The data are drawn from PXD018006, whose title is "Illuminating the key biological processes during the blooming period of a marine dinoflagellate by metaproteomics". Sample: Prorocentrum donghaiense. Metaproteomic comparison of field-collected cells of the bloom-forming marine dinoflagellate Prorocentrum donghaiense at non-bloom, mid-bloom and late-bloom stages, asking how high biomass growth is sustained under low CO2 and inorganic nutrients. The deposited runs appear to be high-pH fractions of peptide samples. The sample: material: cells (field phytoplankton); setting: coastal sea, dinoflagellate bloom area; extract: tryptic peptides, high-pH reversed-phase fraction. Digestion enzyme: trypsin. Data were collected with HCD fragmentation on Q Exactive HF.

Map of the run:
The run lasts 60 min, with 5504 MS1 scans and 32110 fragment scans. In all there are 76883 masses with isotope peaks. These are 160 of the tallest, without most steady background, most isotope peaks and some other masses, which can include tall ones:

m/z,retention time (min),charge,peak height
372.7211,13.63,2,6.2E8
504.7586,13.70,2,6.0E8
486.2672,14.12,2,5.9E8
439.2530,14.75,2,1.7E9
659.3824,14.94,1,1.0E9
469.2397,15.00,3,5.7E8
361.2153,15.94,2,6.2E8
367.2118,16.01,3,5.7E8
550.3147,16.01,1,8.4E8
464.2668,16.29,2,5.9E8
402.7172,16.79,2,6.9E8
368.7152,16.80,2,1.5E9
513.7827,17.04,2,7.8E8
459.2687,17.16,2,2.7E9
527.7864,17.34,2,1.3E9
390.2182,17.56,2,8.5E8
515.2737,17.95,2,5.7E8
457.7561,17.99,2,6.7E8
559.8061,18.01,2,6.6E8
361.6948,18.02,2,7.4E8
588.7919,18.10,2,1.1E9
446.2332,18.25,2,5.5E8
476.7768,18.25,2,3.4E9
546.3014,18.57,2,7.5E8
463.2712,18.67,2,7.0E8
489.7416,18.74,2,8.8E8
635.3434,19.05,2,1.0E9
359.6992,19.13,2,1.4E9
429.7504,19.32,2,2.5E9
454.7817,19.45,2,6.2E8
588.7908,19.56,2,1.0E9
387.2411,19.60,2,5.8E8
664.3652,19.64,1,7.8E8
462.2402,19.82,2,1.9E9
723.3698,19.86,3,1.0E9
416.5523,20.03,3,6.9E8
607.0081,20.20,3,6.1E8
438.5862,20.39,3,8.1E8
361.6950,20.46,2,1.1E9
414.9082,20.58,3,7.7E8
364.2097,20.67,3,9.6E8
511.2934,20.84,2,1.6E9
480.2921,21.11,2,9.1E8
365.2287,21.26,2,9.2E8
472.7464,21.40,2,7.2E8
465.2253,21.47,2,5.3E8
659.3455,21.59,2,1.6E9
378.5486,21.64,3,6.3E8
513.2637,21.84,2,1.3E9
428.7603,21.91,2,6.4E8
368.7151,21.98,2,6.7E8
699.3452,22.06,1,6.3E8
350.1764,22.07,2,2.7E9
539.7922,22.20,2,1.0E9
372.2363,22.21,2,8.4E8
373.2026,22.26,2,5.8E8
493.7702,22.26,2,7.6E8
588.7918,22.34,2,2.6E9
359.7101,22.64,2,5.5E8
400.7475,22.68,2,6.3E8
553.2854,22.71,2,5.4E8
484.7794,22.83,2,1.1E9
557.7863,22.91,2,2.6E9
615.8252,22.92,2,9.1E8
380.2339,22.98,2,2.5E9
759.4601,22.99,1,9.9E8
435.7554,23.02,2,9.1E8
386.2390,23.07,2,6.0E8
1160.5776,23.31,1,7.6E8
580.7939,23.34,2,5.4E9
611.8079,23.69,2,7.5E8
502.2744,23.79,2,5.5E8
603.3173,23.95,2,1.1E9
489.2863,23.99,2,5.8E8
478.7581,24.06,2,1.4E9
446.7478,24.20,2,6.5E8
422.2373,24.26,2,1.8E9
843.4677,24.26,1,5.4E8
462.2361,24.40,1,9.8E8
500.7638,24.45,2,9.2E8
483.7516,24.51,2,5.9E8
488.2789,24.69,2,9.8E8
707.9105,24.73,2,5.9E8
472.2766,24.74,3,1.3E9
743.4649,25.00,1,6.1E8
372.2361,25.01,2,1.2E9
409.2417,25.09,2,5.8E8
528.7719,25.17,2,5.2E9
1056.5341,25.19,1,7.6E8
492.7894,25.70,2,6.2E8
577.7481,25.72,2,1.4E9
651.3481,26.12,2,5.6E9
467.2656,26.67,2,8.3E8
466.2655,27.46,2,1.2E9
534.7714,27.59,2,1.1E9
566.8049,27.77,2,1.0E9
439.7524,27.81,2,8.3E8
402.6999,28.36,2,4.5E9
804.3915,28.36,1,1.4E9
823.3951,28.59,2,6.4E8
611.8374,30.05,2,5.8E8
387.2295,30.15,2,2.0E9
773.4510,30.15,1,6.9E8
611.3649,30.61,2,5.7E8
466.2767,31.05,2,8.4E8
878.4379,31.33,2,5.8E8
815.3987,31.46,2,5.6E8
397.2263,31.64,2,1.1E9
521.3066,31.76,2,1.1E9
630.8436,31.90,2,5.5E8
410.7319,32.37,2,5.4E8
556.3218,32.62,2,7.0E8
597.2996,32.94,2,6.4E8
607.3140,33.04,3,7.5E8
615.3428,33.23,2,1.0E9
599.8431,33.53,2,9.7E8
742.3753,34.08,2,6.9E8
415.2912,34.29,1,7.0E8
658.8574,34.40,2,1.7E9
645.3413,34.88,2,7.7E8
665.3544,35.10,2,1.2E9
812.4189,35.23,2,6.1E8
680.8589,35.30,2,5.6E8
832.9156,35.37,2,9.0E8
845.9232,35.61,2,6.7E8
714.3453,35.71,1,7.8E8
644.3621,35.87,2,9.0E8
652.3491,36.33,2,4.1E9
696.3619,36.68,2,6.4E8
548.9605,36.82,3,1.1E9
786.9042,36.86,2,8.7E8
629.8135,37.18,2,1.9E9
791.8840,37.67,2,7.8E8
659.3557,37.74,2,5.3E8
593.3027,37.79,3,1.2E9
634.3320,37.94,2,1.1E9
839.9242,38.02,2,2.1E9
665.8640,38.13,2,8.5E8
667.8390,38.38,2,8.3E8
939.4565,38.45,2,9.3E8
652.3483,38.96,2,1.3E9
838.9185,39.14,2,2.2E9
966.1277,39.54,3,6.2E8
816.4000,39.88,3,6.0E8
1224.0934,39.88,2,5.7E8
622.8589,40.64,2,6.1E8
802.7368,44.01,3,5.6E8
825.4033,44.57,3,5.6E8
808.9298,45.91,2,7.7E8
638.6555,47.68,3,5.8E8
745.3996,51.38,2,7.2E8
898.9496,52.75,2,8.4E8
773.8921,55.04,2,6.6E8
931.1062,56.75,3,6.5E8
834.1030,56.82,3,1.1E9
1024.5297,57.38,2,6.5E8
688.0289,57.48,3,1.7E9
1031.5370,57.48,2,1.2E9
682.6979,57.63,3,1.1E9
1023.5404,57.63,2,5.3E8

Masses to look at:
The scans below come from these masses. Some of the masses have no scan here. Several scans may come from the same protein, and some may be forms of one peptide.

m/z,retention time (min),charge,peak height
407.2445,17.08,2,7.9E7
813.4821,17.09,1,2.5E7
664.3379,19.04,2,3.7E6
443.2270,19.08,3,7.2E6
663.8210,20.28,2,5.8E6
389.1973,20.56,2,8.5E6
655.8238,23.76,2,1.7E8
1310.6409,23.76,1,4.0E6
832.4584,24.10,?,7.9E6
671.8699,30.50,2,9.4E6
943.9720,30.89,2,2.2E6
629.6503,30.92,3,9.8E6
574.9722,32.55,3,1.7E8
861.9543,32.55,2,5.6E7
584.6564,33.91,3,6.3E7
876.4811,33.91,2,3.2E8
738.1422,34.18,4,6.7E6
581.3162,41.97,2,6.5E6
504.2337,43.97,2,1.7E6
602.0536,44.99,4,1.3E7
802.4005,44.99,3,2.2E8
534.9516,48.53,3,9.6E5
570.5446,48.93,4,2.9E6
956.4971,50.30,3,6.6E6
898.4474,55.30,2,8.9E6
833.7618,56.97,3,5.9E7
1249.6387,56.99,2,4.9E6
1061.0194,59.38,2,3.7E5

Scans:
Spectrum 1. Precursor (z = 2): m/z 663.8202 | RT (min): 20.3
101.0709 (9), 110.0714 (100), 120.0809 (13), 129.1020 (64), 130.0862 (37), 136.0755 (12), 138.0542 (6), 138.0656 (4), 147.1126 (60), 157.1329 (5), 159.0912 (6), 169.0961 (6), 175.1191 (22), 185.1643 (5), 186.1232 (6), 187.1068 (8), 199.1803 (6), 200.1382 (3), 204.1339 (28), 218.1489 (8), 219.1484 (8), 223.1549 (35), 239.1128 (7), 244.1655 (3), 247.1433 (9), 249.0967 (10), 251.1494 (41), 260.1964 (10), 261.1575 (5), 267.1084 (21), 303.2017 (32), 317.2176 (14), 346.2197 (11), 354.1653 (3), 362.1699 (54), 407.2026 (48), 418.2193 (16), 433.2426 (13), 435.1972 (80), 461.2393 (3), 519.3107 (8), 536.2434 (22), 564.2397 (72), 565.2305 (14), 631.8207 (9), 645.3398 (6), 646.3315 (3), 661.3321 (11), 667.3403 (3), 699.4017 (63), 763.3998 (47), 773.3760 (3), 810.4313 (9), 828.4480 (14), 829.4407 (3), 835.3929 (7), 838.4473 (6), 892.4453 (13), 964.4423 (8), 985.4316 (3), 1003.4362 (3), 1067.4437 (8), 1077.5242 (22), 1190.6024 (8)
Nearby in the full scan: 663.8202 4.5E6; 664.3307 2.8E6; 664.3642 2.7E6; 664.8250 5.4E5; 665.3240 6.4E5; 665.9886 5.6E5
Assigned peaks: 147.1126 = y1, 260.1964 = y2, 317.2176 = y3, 519.3107 = y5, 763.3998 = y7, 892.4453 = y8, 435.1972 = b4, 564.2397 = b5, 1067.4437 = b10, 129.1020 = y1-H2O, 130.0862 = y1-NH3, 699.4017 = y7-CH4SO, 828.4480 = y8-CH4SO, 407.2026 = a4, 536.2434 = a5, 631.8207 = precursor-CH4SO++, 101.0709 = Q immonium, 110.0714 = H immonium
Match: [Gln->pyro-Glu]-QSVHEPM[Oxidation]TTGLK, high, 99%
From: ATP synthase subunit alpha (PCOR1329_LOCUS89, A0ABN9PDD5, Prorocentrum cordatum)

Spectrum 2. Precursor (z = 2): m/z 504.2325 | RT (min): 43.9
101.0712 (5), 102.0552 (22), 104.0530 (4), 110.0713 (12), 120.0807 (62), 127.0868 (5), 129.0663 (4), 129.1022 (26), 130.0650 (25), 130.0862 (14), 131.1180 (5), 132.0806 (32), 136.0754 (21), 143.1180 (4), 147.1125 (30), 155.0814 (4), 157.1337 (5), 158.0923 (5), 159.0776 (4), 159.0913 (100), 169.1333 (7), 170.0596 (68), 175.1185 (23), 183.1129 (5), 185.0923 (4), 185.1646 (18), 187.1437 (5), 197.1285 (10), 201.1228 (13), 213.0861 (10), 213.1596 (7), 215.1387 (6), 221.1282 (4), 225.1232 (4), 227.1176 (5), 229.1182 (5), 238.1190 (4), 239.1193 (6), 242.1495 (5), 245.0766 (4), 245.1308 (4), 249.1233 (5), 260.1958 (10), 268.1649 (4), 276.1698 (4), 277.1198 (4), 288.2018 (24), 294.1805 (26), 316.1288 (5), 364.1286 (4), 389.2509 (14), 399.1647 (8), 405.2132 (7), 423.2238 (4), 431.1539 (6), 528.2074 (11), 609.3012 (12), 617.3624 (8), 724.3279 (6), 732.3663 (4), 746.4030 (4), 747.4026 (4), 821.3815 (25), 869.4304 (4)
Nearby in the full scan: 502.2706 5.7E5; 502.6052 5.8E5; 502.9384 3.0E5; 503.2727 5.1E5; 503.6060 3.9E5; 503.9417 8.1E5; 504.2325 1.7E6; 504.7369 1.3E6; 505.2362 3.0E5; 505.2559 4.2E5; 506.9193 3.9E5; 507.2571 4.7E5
Assigned peaks: 147.1125 = y1, 294.1805 = y2, 423.2238 = y3, 609.3012 = y4, 724.3279 = y5, 821.3815 = y6, 399.1647 = b3, 129.1022 = y1-H2O, 130.0862 = y1-NH3, 276.1698 = y2-H2O, 405.2132 = y3-H2O, 431.1539 = int. DWE, 528.2074 = int. PDWE, 102.0552 = E immonium, 120.0807 = F immonium, 159.0913 = W immonium
Match: WPDWEFK, high, 99%
From: C2 domain-containing protein (PCOR1329_LOCUS42509, A0ABN9TUR1, Prorocentrum cordatum)

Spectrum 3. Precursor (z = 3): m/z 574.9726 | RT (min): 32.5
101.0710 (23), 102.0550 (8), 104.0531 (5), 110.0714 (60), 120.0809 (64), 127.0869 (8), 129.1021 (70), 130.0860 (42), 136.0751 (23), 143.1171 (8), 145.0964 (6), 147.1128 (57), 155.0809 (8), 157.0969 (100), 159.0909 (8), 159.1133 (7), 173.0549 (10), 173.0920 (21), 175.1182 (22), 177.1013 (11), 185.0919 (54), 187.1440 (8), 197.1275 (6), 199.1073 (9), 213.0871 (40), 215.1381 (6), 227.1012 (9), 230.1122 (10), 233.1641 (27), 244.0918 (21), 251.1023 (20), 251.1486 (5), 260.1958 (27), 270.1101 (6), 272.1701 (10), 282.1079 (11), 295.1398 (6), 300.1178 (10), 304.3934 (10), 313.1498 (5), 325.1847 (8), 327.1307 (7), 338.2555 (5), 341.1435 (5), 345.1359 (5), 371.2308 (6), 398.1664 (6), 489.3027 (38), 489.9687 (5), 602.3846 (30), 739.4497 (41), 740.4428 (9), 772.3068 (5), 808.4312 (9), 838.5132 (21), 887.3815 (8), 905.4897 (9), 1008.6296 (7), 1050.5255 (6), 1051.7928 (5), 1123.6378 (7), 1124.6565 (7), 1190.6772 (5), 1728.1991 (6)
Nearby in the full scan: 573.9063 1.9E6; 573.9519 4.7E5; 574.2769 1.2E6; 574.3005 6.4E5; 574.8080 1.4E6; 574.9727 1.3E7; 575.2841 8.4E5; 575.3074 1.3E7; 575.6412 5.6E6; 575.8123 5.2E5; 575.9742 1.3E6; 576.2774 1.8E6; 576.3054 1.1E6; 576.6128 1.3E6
Assigned peaks: 147.1128 = y1, 260.1958 = y2, 489.3027 = y4, 602.3846 = y5, 739.4497 = y6, 838.5132 = y7, 1008.6296 = y9, 1123.6378 = y10, 185.0919 = b2, 300.1178 = b3, 772.3068 = b9, 129.1021 = y1-H2O, 130.0860 = y1-NH3, 371.2308 = y3-NH3, 282.1079 = b3-H2O, 157.0969 = a2, 145.0964 = int. AT-CO, 155.0809 = int. AT-H2O, 173.0549 = int. DG, 173.0920 = int. AT, 187.1440 = int. IT-CO, 197.1275 = int. IT-H2O, 213.0871 = int. PD, 215.1381 = int. IT, 230.1122 = int. TQ, 244.0918 = int. DGA, 251.1486 = int. HI, 270.1101 = int. PDG, 341.1435 = int. PDGA, 101.0710 = Q immonium, 110.0714 = H immonium
Match: SPDGATADGLVHITQIK, high, 99%
From: S1 motif domain-containing protein (PCOR1329_LOCUS54120, A0ABN9V3B6, Prorocentrum cordatum)

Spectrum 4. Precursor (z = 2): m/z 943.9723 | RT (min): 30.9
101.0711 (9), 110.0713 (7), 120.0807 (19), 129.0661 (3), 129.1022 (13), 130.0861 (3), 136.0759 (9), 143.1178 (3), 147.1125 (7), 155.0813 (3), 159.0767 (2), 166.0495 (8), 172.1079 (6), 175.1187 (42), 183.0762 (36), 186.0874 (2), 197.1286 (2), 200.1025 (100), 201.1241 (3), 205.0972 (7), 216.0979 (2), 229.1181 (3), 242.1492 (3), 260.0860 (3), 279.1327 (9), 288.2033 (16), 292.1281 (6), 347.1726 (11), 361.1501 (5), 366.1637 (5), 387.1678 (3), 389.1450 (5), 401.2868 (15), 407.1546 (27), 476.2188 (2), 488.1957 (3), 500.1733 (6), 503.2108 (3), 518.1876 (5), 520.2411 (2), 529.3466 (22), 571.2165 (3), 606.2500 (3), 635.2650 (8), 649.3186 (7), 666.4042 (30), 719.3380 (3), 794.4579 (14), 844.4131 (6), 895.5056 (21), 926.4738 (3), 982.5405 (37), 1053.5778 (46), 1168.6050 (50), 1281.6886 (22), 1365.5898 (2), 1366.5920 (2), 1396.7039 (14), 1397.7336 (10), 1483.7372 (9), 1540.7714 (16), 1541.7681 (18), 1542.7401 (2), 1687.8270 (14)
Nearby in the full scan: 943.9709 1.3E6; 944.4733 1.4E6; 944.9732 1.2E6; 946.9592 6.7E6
Assigned peaks: 175.1187 = y1, 288.2033 = y2, 401.2868 = y3, 529.3466 = y4, 666.4042 = y5, 794.4579 = y6, 895.5056 = y7, 982.5405 = y8, 1053.5778 = y9, 1168.6050 = y10, 1281.6886 = y11, 1396.7039 = y12, 1483.7372 = y13, 1540.7714 = y14, 1687.8270 = y15, 844.4131 = y15++, 200.1025 = b2, 347.1726 = b3, 606.2500 = b6, 719.3380 = b7, 183.0762 = b2-NH3, 387.1678 = b4-NH3, 172.1079 = a2, 159.0767 = int. AS, 201.1241 = int. DL-CO, 205.0972 = int. FG, 229.1181 = int. DL, 242.1492 = int. QL, 260.0860 = int. GSD, 292.1281 = int. FGS, 407.1546 = int. FGSD, 101.0711 = Q immonium, 110.0713 = H immonium, 120.0807 = F immonium, 1541.7681 = y14 13C
Match: AQFGSDLDASTQHQLLR, high, 99%
From: ATP synthase subunit alpha (PCOR1329_LOCUS89, A0ABN9PDD5, Prorocentrum cordatum)

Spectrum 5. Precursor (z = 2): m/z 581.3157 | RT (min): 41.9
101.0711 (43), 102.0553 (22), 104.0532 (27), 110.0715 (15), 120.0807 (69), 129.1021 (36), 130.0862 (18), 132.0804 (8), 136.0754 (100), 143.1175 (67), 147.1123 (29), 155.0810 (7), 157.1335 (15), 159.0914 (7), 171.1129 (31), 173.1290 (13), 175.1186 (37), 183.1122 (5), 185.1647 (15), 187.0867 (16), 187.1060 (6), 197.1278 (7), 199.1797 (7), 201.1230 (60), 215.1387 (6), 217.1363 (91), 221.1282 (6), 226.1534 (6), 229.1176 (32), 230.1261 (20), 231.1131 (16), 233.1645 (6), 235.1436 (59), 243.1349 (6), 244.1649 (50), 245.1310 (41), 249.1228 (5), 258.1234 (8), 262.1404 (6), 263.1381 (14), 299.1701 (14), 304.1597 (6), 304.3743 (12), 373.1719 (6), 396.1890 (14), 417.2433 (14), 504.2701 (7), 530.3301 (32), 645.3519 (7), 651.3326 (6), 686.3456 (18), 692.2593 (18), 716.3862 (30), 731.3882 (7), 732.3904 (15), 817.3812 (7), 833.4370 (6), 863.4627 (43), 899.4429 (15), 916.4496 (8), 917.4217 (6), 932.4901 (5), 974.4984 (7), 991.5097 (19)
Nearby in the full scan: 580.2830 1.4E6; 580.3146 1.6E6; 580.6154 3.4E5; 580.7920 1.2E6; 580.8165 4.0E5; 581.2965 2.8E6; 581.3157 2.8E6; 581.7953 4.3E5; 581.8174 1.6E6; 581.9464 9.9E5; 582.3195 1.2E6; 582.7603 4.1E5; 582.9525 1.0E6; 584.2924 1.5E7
Assigned peaks: 175.1186 = y1, 304.1597 = y2, 417.2433 = y3, 530.3301 = y4, 645.3519 = y5, 716.3862 = y6, 863.4627 = y7, 991.5097 = y8, 171.1129 = b2, 299.1701 = b3, 974.4984 = y8-NH3, 143.1175 = a2, 101.0711 = Q immonium, 102.0553 = E immonium, 120.0807 = F immonium
Match: AVQFADLLER, high, 99%
From: Dual-specificity kinase (PCOR1329_LOCUS48892, A0ABN9UIP5, Prorocentrum cordatum)

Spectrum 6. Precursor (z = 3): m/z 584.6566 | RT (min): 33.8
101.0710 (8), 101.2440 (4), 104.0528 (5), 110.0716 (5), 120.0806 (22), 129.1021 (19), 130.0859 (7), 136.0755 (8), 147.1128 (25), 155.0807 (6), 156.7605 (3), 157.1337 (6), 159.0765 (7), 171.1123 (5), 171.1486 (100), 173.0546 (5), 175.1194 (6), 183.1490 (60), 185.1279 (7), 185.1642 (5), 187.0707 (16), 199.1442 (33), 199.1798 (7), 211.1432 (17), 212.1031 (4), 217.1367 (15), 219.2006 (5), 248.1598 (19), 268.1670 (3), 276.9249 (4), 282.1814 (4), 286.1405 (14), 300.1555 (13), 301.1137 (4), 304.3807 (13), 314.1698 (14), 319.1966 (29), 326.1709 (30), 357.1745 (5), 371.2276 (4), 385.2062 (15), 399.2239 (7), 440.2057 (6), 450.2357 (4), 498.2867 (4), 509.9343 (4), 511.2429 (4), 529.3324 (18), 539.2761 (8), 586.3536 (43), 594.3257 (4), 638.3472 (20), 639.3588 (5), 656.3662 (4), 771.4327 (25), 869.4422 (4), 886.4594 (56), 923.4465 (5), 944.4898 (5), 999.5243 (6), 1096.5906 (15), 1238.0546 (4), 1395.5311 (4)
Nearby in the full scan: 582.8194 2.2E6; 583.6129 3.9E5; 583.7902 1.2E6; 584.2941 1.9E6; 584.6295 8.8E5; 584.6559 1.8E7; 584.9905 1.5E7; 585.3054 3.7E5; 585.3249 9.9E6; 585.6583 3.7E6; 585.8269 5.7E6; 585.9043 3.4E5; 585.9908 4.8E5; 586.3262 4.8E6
Assigned peaks: 147.1128 = y1, 248.1598 = y2, 319.1966 = y3, 529.3324 = y5, 586.3536 = y6, 771.4327 = y8, 886.4594 = y9, 1096.5906 = y11, 199.1442 = b2, 314.1698 = b3, 385.2062 = b4, 498.2867 = b5, 129.1021 = y1-H2O, 130.0859 = y1-NH3, 638.3472 = b7-H2O, 171.1486 = a2, 155.0807 = int. GP, 157.1337 = int. AL-CO, 159.0765 = int. GT, 171.1123 = int. LG, 173.0546 = int. DG, 183.1490 = int. PI-CO, 185.1279 = int. AL, 187.0707 = int. DA, 211.1432 = int. PI, 268.1670 = int. GPI, 282.1814 = int. PIA, 286.1405 = int. VDA, 300.1555 = int. DAL, 301.1137 = int. DGQ, 326.1709 = int. PID, 357.1745 = int. DALG, 399.2239 = int. VDAL, 101.0710 = Q immonium
Match: VVDALGTPIDGQGPIATK, high, 99%
From: ATP synthase subunit alpha (PCOR1329_LOCUS89, A0ABN9PDD5, Prorocentrum cordatum)

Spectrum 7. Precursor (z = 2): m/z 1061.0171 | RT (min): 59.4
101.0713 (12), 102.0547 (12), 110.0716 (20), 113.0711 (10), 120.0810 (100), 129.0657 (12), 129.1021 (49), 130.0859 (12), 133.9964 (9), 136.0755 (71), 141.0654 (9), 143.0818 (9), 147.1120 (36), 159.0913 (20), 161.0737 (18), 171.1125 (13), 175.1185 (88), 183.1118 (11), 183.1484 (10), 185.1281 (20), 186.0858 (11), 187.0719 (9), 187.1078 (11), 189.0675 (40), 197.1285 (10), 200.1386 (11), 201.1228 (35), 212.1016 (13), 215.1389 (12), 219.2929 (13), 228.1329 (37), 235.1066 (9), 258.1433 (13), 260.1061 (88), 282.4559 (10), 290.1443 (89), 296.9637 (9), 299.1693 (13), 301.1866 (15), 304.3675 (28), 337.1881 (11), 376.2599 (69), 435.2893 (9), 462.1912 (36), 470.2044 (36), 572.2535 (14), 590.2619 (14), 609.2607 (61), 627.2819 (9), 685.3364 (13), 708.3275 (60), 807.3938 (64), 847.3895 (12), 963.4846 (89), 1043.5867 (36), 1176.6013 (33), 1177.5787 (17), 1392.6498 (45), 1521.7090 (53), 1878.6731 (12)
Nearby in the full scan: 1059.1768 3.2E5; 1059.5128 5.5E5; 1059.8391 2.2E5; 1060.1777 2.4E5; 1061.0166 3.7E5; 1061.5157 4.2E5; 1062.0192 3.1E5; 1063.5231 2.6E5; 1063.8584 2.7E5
Assigned peaks: 175.1185 = y1, 290.1443 = y2, 462.1912 = y4, 609.2607 = y5, 708.3275 = y6, 807.3938 = y7, 963.4846 = y9, 1176.6013 = y11, 1521.7090 = y14, 189.0675 = b2, 260.1061 = b3, 470.2044 = b5-NH3, 161.0737 = a2, 185.1281 = int. AL, 200.1386 = int. LN-CO, 228.1329 = int. LN, 299.1693 = int. ALN, 102.0547 = E immonium, 120.0810 = F immonium
Match: GMALNLETDNVGVVVFGDDR, high, 99%
From: ATP synthase subunit alpha (PCOR1329_LOCUS89, A0ABN9PDD5, Prorocentrum cordatum)

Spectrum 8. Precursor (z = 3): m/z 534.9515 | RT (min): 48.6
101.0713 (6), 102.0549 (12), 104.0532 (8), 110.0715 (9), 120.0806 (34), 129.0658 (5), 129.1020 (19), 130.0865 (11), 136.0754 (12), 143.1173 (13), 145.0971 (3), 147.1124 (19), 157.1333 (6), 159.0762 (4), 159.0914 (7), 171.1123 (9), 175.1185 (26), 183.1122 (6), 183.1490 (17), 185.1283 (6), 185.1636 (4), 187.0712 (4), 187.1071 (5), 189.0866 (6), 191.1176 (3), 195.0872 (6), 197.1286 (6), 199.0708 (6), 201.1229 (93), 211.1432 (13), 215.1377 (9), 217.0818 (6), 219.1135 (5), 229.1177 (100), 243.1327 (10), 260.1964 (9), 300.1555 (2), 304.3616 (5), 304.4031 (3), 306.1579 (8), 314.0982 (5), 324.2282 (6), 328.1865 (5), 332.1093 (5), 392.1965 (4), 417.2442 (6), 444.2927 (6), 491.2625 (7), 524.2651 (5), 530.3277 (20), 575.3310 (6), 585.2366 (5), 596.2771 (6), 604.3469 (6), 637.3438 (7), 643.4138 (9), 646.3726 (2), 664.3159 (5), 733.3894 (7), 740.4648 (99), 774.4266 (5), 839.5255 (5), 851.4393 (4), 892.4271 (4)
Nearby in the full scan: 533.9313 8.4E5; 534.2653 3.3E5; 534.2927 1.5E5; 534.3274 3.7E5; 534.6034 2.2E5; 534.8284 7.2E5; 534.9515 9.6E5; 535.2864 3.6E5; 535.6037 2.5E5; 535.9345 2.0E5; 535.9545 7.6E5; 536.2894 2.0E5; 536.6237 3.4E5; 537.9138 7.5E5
Assigned peaks: 147.1124 = y1, 392.1965 = y3, 491.2625 = y4, 604.3469 = y5, 733.3894 = y6, 243.1327 = b2, 129.1020 = y1-H2O, 130.0865 = y1-NH3, 215.1377 = a2, 102.0549 = E immonium, 104.0532 = M immonium
Match: LEASGELAVEIVNMK, fairly high, 90%
From: Uncharacterized protein (PCOR1329_LOCUS66987, A0ABN9WG09, Prorocentrum cordatum)

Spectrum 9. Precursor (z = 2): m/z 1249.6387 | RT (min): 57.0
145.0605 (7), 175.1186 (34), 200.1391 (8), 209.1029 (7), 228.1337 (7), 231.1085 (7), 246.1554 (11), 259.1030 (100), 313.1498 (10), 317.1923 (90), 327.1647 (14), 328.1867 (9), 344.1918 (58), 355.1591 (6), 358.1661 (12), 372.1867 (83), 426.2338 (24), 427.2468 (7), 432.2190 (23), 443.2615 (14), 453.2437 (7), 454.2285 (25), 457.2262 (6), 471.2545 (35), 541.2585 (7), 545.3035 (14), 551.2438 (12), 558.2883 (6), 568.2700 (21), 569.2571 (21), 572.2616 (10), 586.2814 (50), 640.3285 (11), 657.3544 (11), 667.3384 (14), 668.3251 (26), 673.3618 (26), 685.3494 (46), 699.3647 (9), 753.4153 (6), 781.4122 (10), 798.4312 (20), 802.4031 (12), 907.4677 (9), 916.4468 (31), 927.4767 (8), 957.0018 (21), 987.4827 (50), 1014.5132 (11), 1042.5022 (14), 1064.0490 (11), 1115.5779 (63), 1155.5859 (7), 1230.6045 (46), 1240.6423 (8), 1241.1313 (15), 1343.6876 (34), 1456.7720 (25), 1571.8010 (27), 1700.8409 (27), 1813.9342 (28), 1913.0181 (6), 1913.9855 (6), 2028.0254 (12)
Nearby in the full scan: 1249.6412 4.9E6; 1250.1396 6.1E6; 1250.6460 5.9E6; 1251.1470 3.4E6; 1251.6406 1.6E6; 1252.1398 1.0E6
Assigned peaks: 175.1186 = y1, 246.1554 = y2, 317.1923 = y3, 432.2190 = y4, 545.3035 = y5, 673.3618 = y6, 802.4031 = y7, 916.4468 = y8, 987.4827 = y9, 1115.5779 = y10, 1230.6045 = y11, 1343.6876 = y12, 1456.7720 = y13, 1571.8010 = y14, 1700.8409 = y15, 1813.9342 = y16, 907.4677 = y16++, 957.0018 = y17++, 2028.0254 = y18, 1014.5132 = y18++, 1064.0490 = y19++, 145.0605 = b2, 259.1030 = b3, 372.1867 = b4, 471.2545 = b5, 586.2814 = b6, 685.3494 = b7, 798.4312 = b8, 927.4767 = b9, 1042.5022 = b10, 1155.5859 = b11, 355.1591 = b4-NH3, 453.2437 = b5-H2O, 454.2285 = b5-NH3, 568.2700 = b6-H2O, 569.2571 = b6-NH3, 667.3384 = b7-H2O, 668.3251 = b7-NH3, 781.4122 = b8-NH3, 231.1085 = a3, 344.1918 = a4, 443.2615 = a5, 558.2883 = a6, 657.3544 = a7, 1240.6423 = precursor-H2O++, 1241.1313 = precursor-NH3++, 200.1391 = int. KA, 228.1337 = int. NI, 328.1867 = int. IVD, 457.2262 = int. DVLE
Match: SGNIVDVLEDLLDKANEQLDAAR, high, 99%
From: Uncharacterized protein (PCOR1329_LOCUS14606, A0ABN9QUG4, Prorocentrum cordatum)

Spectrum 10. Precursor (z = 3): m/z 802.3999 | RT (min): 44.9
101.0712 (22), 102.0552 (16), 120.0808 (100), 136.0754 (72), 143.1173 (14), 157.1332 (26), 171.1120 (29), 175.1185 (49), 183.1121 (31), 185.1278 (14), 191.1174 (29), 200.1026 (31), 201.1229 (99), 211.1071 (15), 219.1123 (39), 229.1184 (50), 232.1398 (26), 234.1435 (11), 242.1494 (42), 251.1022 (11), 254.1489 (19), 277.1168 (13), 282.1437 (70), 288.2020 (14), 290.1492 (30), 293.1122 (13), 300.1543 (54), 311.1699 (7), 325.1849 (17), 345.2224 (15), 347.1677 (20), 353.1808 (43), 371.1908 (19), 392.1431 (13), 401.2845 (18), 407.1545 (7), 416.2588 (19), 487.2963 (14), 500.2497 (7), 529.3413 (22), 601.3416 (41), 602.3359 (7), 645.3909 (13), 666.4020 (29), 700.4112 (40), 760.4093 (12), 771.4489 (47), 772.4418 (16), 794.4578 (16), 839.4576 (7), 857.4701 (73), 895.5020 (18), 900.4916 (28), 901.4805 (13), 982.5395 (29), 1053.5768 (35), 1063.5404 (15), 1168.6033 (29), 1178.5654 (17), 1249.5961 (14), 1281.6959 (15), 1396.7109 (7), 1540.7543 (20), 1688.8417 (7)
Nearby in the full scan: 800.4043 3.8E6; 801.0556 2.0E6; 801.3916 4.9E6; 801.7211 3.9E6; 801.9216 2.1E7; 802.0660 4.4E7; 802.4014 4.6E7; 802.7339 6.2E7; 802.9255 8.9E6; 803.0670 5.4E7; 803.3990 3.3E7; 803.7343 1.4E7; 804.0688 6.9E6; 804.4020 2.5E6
Assigned peaks: 175.1185 = y1, 288.2020 = y2, 401.2845 = y3, 529.3413 = y4, 666.4020 = y5, 794.4578 = y6, 895.5020 = y7, 982.5395 = y8, 1053.5768 = y9, 1168.6033 = y10, 1281.6959 = y11, 1396.7109 = y12, 1540.7543 = y14, 229.1184 = b2, 300.1543 = b3, 371.1908 = b4, 211.1071 = b2-H2O, 282.1437 = b3-H2O, 353.1808 = b4-H2O, 500.2497 = b5-H2O, 102.0552 = a1, 201.1229 = a2, 143.1173 = int. VA-CO, 171.1120 = int. VA, 191.1174 = int. AF-CO, 200.1026 = int. AQ, 219.1123 = int. AF, 242.1494 = int. QL, 290.1492 = int. AAF, 347.1677 = int. FAQ, 407.1545 = int. FGSD, 101.0712 = Q immonium, 120.0808 = F immonium
Match: EVAAFAQFGSDLDASTQHQLLR via the M+1 peak, fairly high, 95%
From: ATP synthase subunit alpha (PCOR1329_LOCUS89, A0ABN9PDD5, Prorocentrum cordatum)

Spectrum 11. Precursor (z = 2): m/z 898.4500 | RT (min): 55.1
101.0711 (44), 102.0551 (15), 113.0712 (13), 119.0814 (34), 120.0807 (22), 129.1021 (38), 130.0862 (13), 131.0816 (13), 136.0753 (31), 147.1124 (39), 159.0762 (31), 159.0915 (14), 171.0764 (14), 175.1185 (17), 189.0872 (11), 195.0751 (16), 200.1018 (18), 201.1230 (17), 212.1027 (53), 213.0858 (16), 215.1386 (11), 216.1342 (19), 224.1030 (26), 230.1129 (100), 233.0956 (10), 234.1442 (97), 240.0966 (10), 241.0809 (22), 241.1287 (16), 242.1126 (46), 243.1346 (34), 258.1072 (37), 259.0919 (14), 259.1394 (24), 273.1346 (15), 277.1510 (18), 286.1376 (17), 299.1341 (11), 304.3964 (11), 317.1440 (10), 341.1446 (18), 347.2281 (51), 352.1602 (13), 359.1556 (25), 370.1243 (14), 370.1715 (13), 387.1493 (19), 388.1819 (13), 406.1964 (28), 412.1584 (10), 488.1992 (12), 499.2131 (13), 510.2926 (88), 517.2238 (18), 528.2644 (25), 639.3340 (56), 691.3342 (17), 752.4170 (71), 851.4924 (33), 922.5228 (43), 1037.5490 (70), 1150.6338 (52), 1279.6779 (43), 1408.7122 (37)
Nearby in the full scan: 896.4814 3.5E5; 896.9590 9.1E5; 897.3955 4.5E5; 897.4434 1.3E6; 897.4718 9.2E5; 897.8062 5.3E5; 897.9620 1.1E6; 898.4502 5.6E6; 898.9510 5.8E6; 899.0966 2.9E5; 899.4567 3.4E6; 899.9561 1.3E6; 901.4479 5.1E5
Assigned peaks: 147.1124 = y1, 234.1442 = y2, 347.2281 = y3, 510.2926 = y4, 639.3340 = y5, 752.4170 = y6, 851.4924 = y7, 922.5228 = y8, 1037.5490 = y9, 1150.6338 = y10, 1279.6779 = y11, 1408.7122 = y12, 159.0762 = b2, 388.1819 = b4, 517.2238 = b5, 129.1021 = y1-H2O, 130.0862 = y1-NH3, 216.1342 = y2-H2O, 242.1126 = b3-H2O, 370.1715 = b4-H2O, 499.2131 = b5-H2O, 131.0816 = a2, 171.0764 = int. ST-H2O, 189.0872 = int. ST, 201.1230 = int. LS, 212.1027 = int. TQ-H2O, 215.1386 = int. EL-CO, 230.1129 = int. TQ, 240.0966 = int. QE-H2O, 241.0809 = int. EE-H2O, 243.1346 = int. EL, 258.1072 = int. QE, 259.0919 = int. EE, 286.1376 = int. DAV, 299.1341 = int. STQ-H2O, 317.1440 = int. STQ, 341.1446 = int. TQE-H2O, 359.1556 = int. TQE, 387.1493 = int. QEE, 406.1964 = int. LEY, 488.1992 = int. TQEE, 101.0711 = Q immonium, 102.0551 = E immonium, 136.0753 = Y immonium
Match: ASTQEELDAVLEYLSK, high, 99%
From: Uncharacterized protein (PCOR1329_LOCUS14606, A0ABN9QUG4, Prorocentrum cordatum)

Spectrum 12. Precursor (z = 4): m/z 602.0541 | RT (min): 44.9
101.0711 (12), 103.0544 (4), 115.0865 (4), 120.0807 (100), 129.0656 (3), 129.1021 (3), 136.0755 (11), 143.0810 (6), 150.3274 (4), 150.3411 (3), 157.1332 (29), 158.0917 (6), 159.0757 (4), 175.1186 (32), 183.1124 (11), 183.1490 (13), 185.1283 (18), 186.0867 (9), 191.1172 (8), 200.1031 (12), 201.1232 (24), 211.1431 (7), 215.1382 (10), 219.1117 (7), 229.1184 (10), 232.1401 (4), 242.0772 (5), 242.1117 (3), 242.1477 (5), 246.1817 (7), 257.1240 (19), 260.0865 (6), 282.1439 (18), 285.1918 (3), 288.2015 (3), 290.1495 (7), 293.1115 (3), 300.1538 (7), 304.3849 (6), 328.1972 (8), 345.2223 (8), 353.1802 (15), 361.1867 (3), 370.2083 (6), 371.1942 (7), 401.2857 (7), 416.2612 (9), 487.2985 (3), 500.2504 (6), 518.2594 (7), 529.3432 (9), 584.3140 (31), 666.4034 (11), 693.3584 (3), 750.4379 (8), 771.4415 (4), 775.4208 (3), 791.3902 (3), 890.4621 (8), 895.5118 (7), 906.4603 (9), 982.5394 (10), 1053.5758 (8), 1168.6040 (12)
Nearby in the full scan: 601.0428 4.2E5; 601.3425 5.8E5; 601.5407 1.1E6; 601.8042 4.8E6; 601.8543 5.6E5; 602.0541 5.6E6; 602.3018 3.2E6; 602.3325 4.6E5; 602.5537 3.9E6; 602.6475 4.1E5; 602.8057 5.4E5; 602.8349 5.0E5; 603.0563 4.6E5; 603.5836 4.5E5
Assigned peaks: 175.1186 = y1, 288.2015 = y2, 401.2857 = y3, 529.3432 = y4, 666.4034 = y5, 895.5118 = y7, 982.5394 = y8, 1053.5758 = y9, 1168.6040 = y10, 229.1184 = b2, 300.1538 = b3, 371.1942 = b4, 518.2594 = b5, 158.0917 = y1-NH3, 282.1439 = b3-H2O, 353.1802 = b4-H2O, 500.2504 = b5-H2O, 201.1232 = a2, 115.0865 = int. AA-CO, 143.0810 = int. AA, 159.0757 = int. AS, 191.1172 = int. AF-CO, 200.1031 = int. AQ, 219.1117 = int. AF, 242.0772 = int. GSD-H2O, 242.1477 = int. QL, 260.0865 = int. GSD, 290.1495 = int. AAF, 361.1867 = int. AAFA, 101.0711 = Q immonium, 120.0807 = F immonium
Match: EVAAFAQFGSDLDASTQHQLLR via the M+1 peak, high, 99%
From: ATP synthase subunit alpha (PCOR1329_LOCUS89, A0ABN9PDD5, Prorocentrum cordatum)

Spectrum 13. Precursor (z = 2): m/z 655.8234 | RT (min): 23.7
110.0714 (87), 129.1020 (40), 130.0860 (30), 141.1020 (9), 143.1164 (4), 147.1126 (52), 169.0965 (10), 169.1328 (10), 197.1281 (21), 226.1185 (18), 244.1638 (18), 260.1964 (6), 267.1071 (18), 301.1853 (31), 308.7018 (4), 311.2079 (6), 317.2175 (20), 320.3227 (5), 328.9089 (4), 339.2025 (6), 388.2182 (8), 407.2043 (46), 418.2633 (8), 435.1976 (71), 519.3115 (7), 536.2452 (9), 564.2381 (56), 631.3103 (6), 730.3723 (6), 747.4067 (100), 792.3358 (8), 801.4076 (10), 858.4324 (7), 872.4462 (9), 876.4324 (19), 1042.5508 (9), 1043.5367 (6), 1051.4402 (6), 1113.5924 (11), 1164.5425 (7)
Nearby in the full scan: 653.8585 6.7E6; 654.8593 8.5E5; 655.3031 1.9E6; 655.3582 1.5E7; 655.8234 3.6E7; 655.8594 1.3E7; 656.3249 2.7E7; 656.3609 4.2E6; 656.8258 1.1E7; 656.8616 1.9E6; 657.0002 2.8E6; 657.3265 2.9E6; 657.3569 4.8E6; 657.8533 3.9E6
Compared with scan 1, the neutral mass is about 15.99 Da lighter. Recurring here: that scan's b4, b5, y1, y2, y3 and y5. Shifted by that mass: scan 1's b10 to 1051.4402, y7 to 747.4067, y8 to 876.4324.
Assigned peaks: 147.1126 = y1, 260.1964 = y2, 317.2175 = y3, 418.2633 = y4, 519.3115 = y5, 747.4067 = y7, 876.4324 = y8, 435.1976 = b4, 564.2381 = b5, 792.3358 = b7, 1051.4402 = b10, 1164.5425 = b11, 129.1020 = y1-H2O, 130.0860 = y1-NH3, 730.3723 = y7-NH3, 858.4324 = y8-H2O, 407.2043 = a4, 536.2452 = a5, 267.1071 = int. HE, 110.0714 = H immonium
Match: [Gln->pyro-Glu]-QSVHEPMTTGLK, high, 99%
From: ATP synthase subunit alpha (PCOR1329_LOCUS89, A0ABN9PDD5, Prorocentrum cordatum)

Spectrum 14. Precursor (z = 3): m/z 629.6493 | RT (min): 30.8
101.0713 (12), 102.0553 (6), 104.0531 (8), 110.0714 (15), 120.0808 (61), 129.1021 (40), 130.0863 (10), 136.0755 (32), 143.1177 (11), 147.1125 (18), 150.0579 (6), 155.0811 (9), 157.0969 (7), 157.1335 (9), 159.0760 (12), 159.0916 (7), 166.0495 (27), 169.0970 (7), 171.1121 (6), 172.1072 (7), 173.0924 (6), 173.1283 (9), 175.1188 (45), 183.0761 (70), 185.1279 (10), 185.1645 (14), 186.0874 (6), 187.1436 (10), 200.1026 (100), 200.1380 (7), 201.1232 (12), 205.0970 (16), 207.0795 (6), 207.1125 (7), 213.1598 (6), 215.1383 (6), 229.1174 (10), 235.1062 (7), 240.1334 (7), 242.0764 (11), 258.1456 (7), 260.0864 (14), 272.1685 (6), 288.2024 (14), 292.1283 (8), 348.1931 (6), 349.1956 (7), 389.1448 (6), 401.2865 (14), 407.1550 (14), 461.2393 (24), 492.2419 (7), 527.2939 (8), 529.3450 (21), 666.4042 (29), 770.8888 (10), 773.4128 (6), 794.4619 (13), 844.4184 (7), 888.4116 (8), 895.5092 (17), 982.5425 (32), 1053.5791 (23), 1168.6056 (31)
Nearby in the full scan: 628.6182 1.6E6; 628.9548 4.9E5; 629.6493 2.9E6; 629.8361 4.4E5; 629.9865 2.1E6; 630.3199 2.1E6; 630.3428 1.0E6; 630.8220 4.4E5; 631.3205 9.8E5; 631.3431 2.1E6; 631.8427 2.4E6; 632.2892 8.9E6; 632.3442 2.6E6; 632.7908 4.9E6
Same neutral mass as scan 4, at another charge and at about the same time. Shared peaks include that scan's y4, y5, y6, y7, y8, y9, y10 and y15++.
Assigned peaks: 175.1188 = y1, 288.2024 = y2, 401.2865 = y3, 529.3450 = y4, 666.4042 = y5, 794.4619 = y6, 895.5092 = y7, 982.5425 = y8, 1053.5791 = y9, 527.2939 = y9++, 1168.6056 = y10, 770.8888 = y14++, 844.4184 = y15++, 200.1026 = b2, 183.0761 = b2-NH3, 172.1072 = a2, 159.0760 = int. AS, 201.1232 = int. DL-CO, 205.0970 = int. FG, 229.1174 = int. DL, 242.0764 = int. GSD-H2O, 260.0864 = int. GSD, 292.1283 = int. FGS, 407.1550 = int. FGSD, 101.0713 = Q immonium, 110.0714 = H immonium, 120.0808 = F immonium
Match: AQFGSDLDASTQHQLLR, high, 99%
From: ATP synthase subunit alpha (PCOR1329_LOCUS89, A0ABN9PDD5, Prorocentrum cordatum)

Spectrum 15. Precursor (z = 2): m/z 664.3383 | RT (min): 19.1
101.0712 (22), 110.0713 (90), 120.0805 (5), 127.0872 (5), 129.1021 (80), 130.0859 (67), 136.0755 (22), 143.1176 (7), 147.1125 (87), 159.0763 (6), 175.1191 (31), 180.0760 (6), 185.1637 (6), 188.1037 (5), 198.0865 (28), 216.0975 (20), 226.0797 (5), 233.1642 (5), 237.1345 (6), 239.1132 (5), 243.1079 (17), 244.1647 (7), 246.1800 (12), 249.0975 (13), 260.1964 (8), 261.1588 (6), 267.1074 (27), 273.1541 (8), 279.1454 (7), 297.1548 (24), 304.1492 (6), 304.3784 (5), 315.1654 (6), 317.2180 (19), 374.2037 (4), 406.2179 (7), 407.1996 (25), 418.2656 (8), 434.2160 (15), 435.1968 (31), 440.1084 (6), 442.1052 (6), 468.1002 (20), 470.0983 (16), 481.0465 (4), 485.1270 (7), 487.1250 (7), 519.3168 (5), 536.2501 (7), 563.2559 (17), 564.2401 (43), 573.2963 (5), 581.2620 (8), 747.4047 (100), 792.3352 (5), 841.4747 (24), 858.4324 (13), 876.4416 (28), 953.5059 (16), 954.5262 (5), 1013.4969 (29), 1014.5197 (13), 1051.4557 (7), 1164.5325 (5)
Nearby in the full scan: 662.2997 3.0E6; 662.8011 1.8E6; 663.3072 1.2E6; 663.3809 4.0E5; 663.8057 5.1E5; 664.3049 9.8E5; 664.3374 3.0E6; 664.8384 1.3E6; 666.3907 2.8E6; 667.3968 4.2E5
Compared with scan 13, the neutral mass is about 17.03 Da heavier. Recurring here: that scan's y1, y2, y3, y4, y5, y7 and y8. Moved by the same mass: scan 13's b5 to 581.2620.
Assigned peaks: 147.1125 = y1, 260.1964 = y2, 317.2180 = y3, 418.2656 = y4, 519.3168 = y5, 747.4047 = y7, 374.2037 = y7++, 876.4416 = y8, 1013.4969 = y9, 216.0975 = b2, 315.1654 = b3, 581.2620 = b5, 129.1021 = y1-H2O, 130.0859 = y1-NH3, 858.4324 = y8-H2O, 198.0865 = b2-H2O, 297.1548 = b3-H2O, 434.2160 = b4-H2O, 435.1968 = b4-NH3, 563.2559 = b5-H2O, 564.2401 = b5-NH3, 792.3352 = b7-NH3, 1051.4557 = b10-NH3, 1164.5325 = b11-NH3, 101.0712 = a1, 188.1037 = a2, 159.0763 = int. TG, 237.1345 = int. VH, 239.1132 = int. HE-CO, 249.0975 = int. HE-H2O, 267.1074 = int. HE, 110.0713 = H immonium
Match: QSVHEPMTTGLK, high, 99%
From: ATP synthase subunit alpha (PCOR1329_LOCUS89, A0ABN9PDD5, Prorocentrum cordatum)

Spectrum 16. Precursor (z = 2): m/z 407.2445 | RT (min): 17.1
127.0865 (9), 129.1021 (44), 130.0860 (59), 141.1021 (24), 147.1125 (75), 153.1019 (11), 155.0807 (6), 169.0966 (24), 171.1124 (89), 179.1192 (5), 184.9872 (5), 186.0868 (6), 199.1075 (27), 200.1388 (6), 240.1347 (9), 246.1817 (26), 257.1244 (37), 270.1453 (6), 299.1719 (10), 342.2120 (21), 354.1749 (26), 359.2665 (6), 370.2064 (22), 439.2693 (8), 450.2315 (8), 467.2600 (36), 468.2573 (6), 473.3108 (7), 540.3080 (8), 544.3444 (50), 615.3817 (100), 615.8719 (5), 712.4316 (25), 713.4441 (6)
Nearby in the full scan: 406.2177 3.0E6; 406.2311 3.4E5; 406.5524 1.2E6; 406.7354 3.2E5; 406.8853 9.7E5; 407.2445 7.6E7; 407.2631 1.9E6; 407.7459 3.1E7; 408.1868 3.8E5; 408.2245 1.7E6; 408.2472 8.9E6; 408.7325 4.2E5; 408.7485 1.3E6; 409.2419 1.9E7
Assigned peaks: 147.1125 = y1, 246.1817 = y2, 359.2665 = y3, 473.3108 = y4, 544.3444 = y5, 615.3817 = y6, 712.4316 = y7, 199.1075 = b2, 270.1453 = b3, 129.1021 = y1-H2O, 130.0860 = y1-NH3, 171.1124 = a2, 141.1021 = int. PA-CO, 169.0966 = int. PA, 186.0868 = int. AN, 240.1347 = int. PAA, 257.1244 = int. AAN, 299.1719 = int. ANI, 354.1749 = int. PAAN, 370.2064 = int. AANI, 467.2600 = int. PAANI
Match: TPAANIVK, high, 99%
From: EF-hand domain-containing protein (PCOR1329_LOCUS35103, A0ABN9T379, Prorocentrum cordatum)

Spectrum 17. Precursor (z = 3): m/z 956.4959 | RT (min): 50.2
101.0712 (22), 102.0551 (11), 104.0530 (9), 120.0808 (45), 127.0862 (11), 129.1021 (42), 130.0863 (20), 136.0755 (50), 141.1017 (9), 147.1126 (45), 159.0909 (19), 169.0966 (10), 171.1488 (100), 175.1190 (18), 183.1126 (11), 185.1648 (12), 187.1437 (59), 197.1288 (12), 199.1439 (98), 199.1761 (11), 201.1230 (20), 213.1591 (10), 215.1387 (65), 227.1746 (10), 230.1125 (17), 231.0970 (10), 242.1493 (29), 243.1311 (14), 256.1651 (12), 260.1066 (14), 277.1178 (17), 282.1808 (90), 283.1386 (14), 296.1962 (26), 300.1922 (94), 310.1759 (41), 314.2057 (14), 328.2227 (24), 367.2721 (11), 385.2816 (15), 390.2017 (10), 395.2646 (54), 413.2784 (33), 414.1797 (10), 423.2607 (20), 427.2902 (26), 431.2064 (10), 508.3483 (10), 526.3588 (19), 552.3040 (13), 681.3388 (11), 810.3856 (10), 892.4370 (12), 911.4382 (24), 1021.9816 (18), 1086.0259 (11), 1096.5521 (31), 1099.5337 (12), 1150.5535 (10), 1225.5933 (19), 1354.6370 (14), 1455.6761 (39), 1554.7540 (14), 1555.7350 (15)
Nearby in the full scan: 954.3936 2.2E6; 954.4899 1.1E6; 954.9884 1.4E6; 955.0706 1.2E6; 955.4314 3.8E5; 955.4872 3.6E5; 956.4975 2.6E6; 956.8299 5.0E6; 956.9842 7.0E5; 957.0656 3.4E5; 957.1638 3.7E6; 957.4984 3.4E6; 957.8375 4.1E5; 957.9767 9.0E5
Assigned peaks: -
Match: no peptide assigned

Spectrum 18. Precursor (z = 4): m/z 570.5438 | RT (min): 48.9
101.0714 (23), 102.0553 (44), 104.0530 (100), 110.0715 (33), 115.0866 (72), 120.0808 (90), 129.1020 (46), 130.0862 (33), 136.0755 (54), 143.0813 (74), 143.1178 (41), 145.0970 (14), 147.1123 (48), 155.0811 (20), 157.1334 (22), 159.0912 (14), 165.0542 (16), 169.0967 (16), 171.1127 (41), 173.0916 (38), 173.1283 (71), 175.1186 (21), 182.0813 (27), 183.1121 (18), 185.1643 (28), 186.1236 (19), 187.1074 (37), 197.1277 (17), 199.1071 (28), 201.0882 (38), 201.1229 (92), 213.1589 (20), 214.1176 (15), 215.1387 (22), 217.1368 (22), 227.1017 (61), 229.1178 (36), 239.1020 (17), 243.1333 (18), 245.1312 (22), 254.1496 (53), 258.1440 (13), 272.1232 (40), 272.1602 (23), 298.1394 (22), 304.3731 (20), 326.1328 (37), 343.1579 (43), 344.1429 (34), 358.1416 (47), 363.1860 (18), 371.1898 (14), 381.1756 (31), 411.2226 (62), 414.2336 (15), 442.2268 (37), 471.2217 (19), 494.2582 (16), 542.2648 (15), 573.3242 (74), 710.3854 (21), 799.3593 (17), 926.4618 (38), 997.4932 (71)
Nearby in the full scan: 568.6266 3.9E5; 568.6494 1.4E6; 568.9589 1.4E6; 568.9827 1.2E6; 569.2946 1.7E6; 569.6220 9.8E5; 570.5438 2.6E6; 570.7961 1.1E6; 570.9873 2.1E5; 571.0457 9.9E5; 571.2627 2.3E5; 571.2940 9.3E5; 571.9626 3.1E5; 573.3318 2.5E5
Assigned peaks: 147.1123 = y1, 363.1860 = y3, 573.3242 = y5, 710.3854 = y6, 926.4618 = y8, 997.4932 = y9, 143.0813 = b2, 343.1579 = b4, 442.2268 = b5, 799.3593 = b8, 129.1020 = y1-H2O, 130.0862 = y1-NH3, 173.0916 = y3-H2O++, 115.0866 = a2, 258.1440 = a3, 414.2336 = a5, 254.1496 = int. GVP, 272.1232 = int. AE[Methyl]G, 272.1602 = int. VAT, 358.1416 = int. PEM, 371.1898 = int. AE[Methyl]GV, 102.0553 = E immonium, 104.0530 = M immonium, 110.0715 = H immonium
Match: AAE[Methyl]GVPEMLVATVASEHPLSEK, very low, 30%
From: Nitroreductase domain-containing protein (PCOR1329_LOCUS40167, A0ABN9TM71, Prorocentrum cordatum), if the peptide is right

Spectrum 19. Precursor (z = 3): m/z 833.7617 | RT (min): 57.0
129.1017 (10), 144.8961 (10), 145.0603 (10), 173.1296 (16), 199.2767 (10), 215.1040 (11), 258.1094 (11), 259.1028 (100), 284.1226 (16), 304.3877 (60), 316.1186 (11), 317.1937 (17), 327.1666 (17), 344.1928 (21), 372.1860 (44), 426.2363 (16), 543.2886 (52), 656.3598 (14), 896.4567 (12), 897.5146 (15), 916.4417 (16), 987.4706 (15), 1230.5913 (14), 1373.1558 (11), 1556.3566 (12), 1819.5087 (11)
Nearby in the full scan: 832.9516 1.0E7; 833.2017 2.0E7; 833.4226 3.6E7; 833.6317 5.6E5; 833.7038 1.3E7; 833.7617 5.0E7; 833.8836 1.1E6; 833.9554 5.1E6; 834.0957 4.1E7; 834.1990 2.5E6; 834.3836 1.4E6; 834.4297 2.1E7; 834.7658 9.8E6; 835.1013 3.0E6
Assigned peaks: 317.1937 = y3, 916.4417 = y8, 987.4706 = y9, 1230.5913 = y11, 145.0603 = b2, 259.1028 = b3, 372.1860 = b4, 344.1928 = a4, 258.1094 = int. DAA
Match: SGNIVDVLEDLLDKANEQLDAAR via the M+1 peak, fairly high, 90%
From: Uncharacterized protein (PCOR1329_LOCUS14606, A0ABN9QUG4, Prorocentrum cordatum)

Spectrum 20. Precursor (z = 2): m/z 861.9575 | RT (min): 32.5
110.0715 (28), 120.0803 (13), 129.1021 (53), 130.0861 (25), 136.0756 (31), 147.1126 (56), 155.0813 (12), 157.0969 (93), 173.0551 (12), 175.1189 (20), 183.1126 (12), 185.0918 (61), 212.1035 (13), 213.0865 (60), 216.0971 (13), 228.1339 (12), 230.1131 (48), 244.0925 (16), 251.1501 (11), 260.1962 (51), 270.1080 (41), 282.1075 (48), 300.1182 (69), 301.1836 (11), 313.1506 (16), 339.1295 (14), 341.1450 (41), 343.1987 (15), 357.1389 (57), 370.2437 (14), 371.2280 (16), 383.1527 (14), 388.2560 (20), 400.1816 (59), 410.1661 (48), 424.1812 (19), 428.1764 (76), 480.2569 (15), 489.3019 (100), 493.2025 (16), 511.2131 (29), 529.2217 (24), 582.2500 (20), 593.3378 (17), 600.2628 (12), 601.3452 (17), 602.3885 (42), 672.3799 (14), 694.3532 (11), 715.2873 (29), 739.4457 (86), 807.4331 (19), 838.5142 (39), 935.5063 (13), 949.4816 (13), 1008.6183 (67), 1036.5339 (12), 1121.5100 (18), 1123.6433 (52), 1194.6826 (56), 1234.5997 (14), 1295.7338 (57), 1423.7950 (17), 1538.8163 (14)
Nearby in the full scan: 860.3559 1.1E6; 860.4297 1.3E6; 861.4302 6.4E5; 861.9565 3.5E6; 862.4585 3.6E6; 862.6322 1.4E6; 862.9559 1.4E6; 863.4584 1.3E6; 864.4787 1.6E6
The same neutral mass as scan 3, at another charge and at about the same time. The peaks in common include scan 3's y1, y2, y4, y5, y6, y7, y9 and y10.
Assigned peaks: 147.1126 = y1, 260.1962 = y2, 388.2560 = y3, 489.3019 = y4, 602.3885 = y5, 739.4457 = y6, 838.5142 = y7, 1008.6183 = y9, 1123.6433 = y10, 1194.6826 = y11, 1295.7338 = y12, 1423.7950 = y14, 1538.8163 = y15, 185.0918 = b2, 300.1182 = b3, 357.1389 = b4, 428.1764 = b5, 529.2217 = b6, 600.2628 = b7, 715.2873 = b8, 1121.5100 = b12, 1234.5997 = b13, 129.1021 = y1-H2O, 130.0861 = y1-NH3, 370.2437 = y3-H2O, 371.2280 = y3-NH3, 282.1075 = b3-H2O, 339.1295 = b4-H2O, 410.1661 = b5-H2O, 511.2131 = b6-H2O, 582.2500 = b7-H2O, 157.0969 = a2, 400.1816 = a5, 173.0551 = int. DG, 212.1035 = int. TQ-H2O, 213.0865 = int. PD, 230.1131 = int. TQ, 244.0925 = int. DGA, 251.1501 = int. HI, 270.1080 = int. PDG, 341.1450 = int. PDGA, 343.1987 = int. ITQ, 480.2569 = int. HITQ, 110.0715 = H immonium
Match: SPDGATADGLVHITQIK, high, 99%
From: S1 motif domain-containing protein (PCOR1329_LOCUS54120, A0ABN9V3B6, Prorocentrum cordatum)

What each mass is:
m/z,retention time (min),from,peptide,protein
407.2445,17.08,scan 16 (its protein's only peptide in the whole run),TPAANIVK,EF-hand domain-containing protein (A0ABN9T379) (rests on one peptide)
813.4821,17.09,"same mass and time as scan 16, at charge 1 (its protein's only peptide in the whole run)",TPAANIVK,EF-hand domain-containing protein (A0ABN9T379) (rests on one peptide)
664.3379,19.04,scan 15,QSVHEPMTTGLK,ATP synthase subunit alpha (A0ABN9PDD5)
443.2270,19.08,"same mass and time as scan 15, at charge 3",QSVHEPMTTGLK,ATP synthase subunit alpha (A0ABN9PDD5)
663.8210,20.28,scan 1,[Gln->pyro-Glu]-QSVHEPM[Oxidation]TTGLK,ATP synthase subunit alpha (A0ABN9PDD5)
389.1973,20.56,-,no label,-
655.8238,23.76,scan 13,[Gln->pyro-Glu]-QSVHEPMTTGLK,ATP synthase subunit alpha (A0ABN9PDD5)
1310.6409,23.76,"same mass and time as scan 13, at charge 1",[Gln->pyro-Glu]-QSVHEPMTTGLK,ATP synthase subunit alpha (A0ABN9PDD5)
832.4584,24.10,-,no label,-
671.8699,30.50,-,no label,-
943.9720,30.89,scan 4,AQFGSDLDASTQHQLLR,ATP synthase subunit alpha (A0ABN9PDD5)
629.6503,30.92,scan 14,AQFGSDLDASTQHQLLR,ATP synthase subunit alpha (A0ABN9PDD5)
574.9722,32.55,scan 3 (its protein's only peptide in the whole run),SPDGATADGLVHITQIK,S1 motif domain-containing protein (A0ABN9V3B6) (rests on one peptide)
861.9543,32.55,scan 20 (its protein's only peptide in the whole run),SPDGATADGLVHITQIK,S1 motif domain-containing protein (A0ABN9V3B6) (rests on one peptide)
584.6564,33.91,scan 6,VVDALGTPIDGQGPIATK,ATP synthase subunit alpha (A0ABN9PDD5)
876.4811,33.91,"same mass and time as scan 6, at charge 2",VVDALGTPIDGQGPIATK,ATP synthase subunit alpha (A0ABN9PDD5)
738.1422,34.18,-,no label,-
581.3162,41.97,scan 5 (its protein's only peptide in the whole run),AVQFADLLER,Dual-specificity kinase (A0ABN9UIP5) (rests on one peptide)
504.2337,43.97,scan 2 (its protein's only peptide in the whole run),WPDWEFK,C2 domain-containing protein (A0ABN9TUR1) (rests on one peptide)
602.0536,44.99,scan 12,EVAAFAQFGSDLDASTQHQLLR via the M+1 peak,ATP synthase subunit alpha (A0ABN9PDD5)
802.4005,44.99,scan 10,EVAAFAQFGSDLDASTQHQLLR via the M+1 peak,ATP synthase subunit alpha (A0ABN9PDD5)
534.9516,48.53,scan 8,LEASGELAVEIVNMK,Uncharacterized protein (A0ABN9WG09)
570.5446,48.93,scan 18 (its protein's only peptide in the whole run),AAE[Methyl]GVPEMLVATVASEHPLSEK (only a guess),"Nitroreductase domain-containing protein (A0ABN9TM71), if the peptide is right (rests on one peptide)"
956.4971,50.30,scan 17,no label,-
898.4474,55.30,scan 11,ASTQEELDAVLEYLSK,Uncharacterized protein (A0ABN9QUG4)
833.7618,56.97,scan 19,SGNIVDVLEDLLDKANEQLDAAR via the M+1 peak,Uncharacterized protein (A0ABN9QUG4)
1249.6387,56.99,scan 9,SGNIVDVLEDLLDKANEQLDAAR,Uncharacterized protein (A0ABN9QUG4)
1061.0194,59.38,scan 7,GMALNLETDNVGVVVFGDDR,ATP synthase subunit alpha (A0ABN9PDD5)

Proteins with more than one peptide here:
- Scans 1, 4, 6, 7, 10, 12, 13, 14 and 15: 5 peptides of ATP synthase subunit alpha (PCOR1329_LOCUS89, A0ABN9PDD5, Prorocentrum cordatum). These scans cover residues 112-131, 158-175, 191-202 and 451-472 of its 569 residues.
- Scans 9, 11 and 19: 2 peptides of Uncharacterized protein (PCOR1329_LOCUS14606, A0ABN9QUG4, Prorocentrum cordatum). These scans cover residues 214-236 and 612-627 of its 676 residues.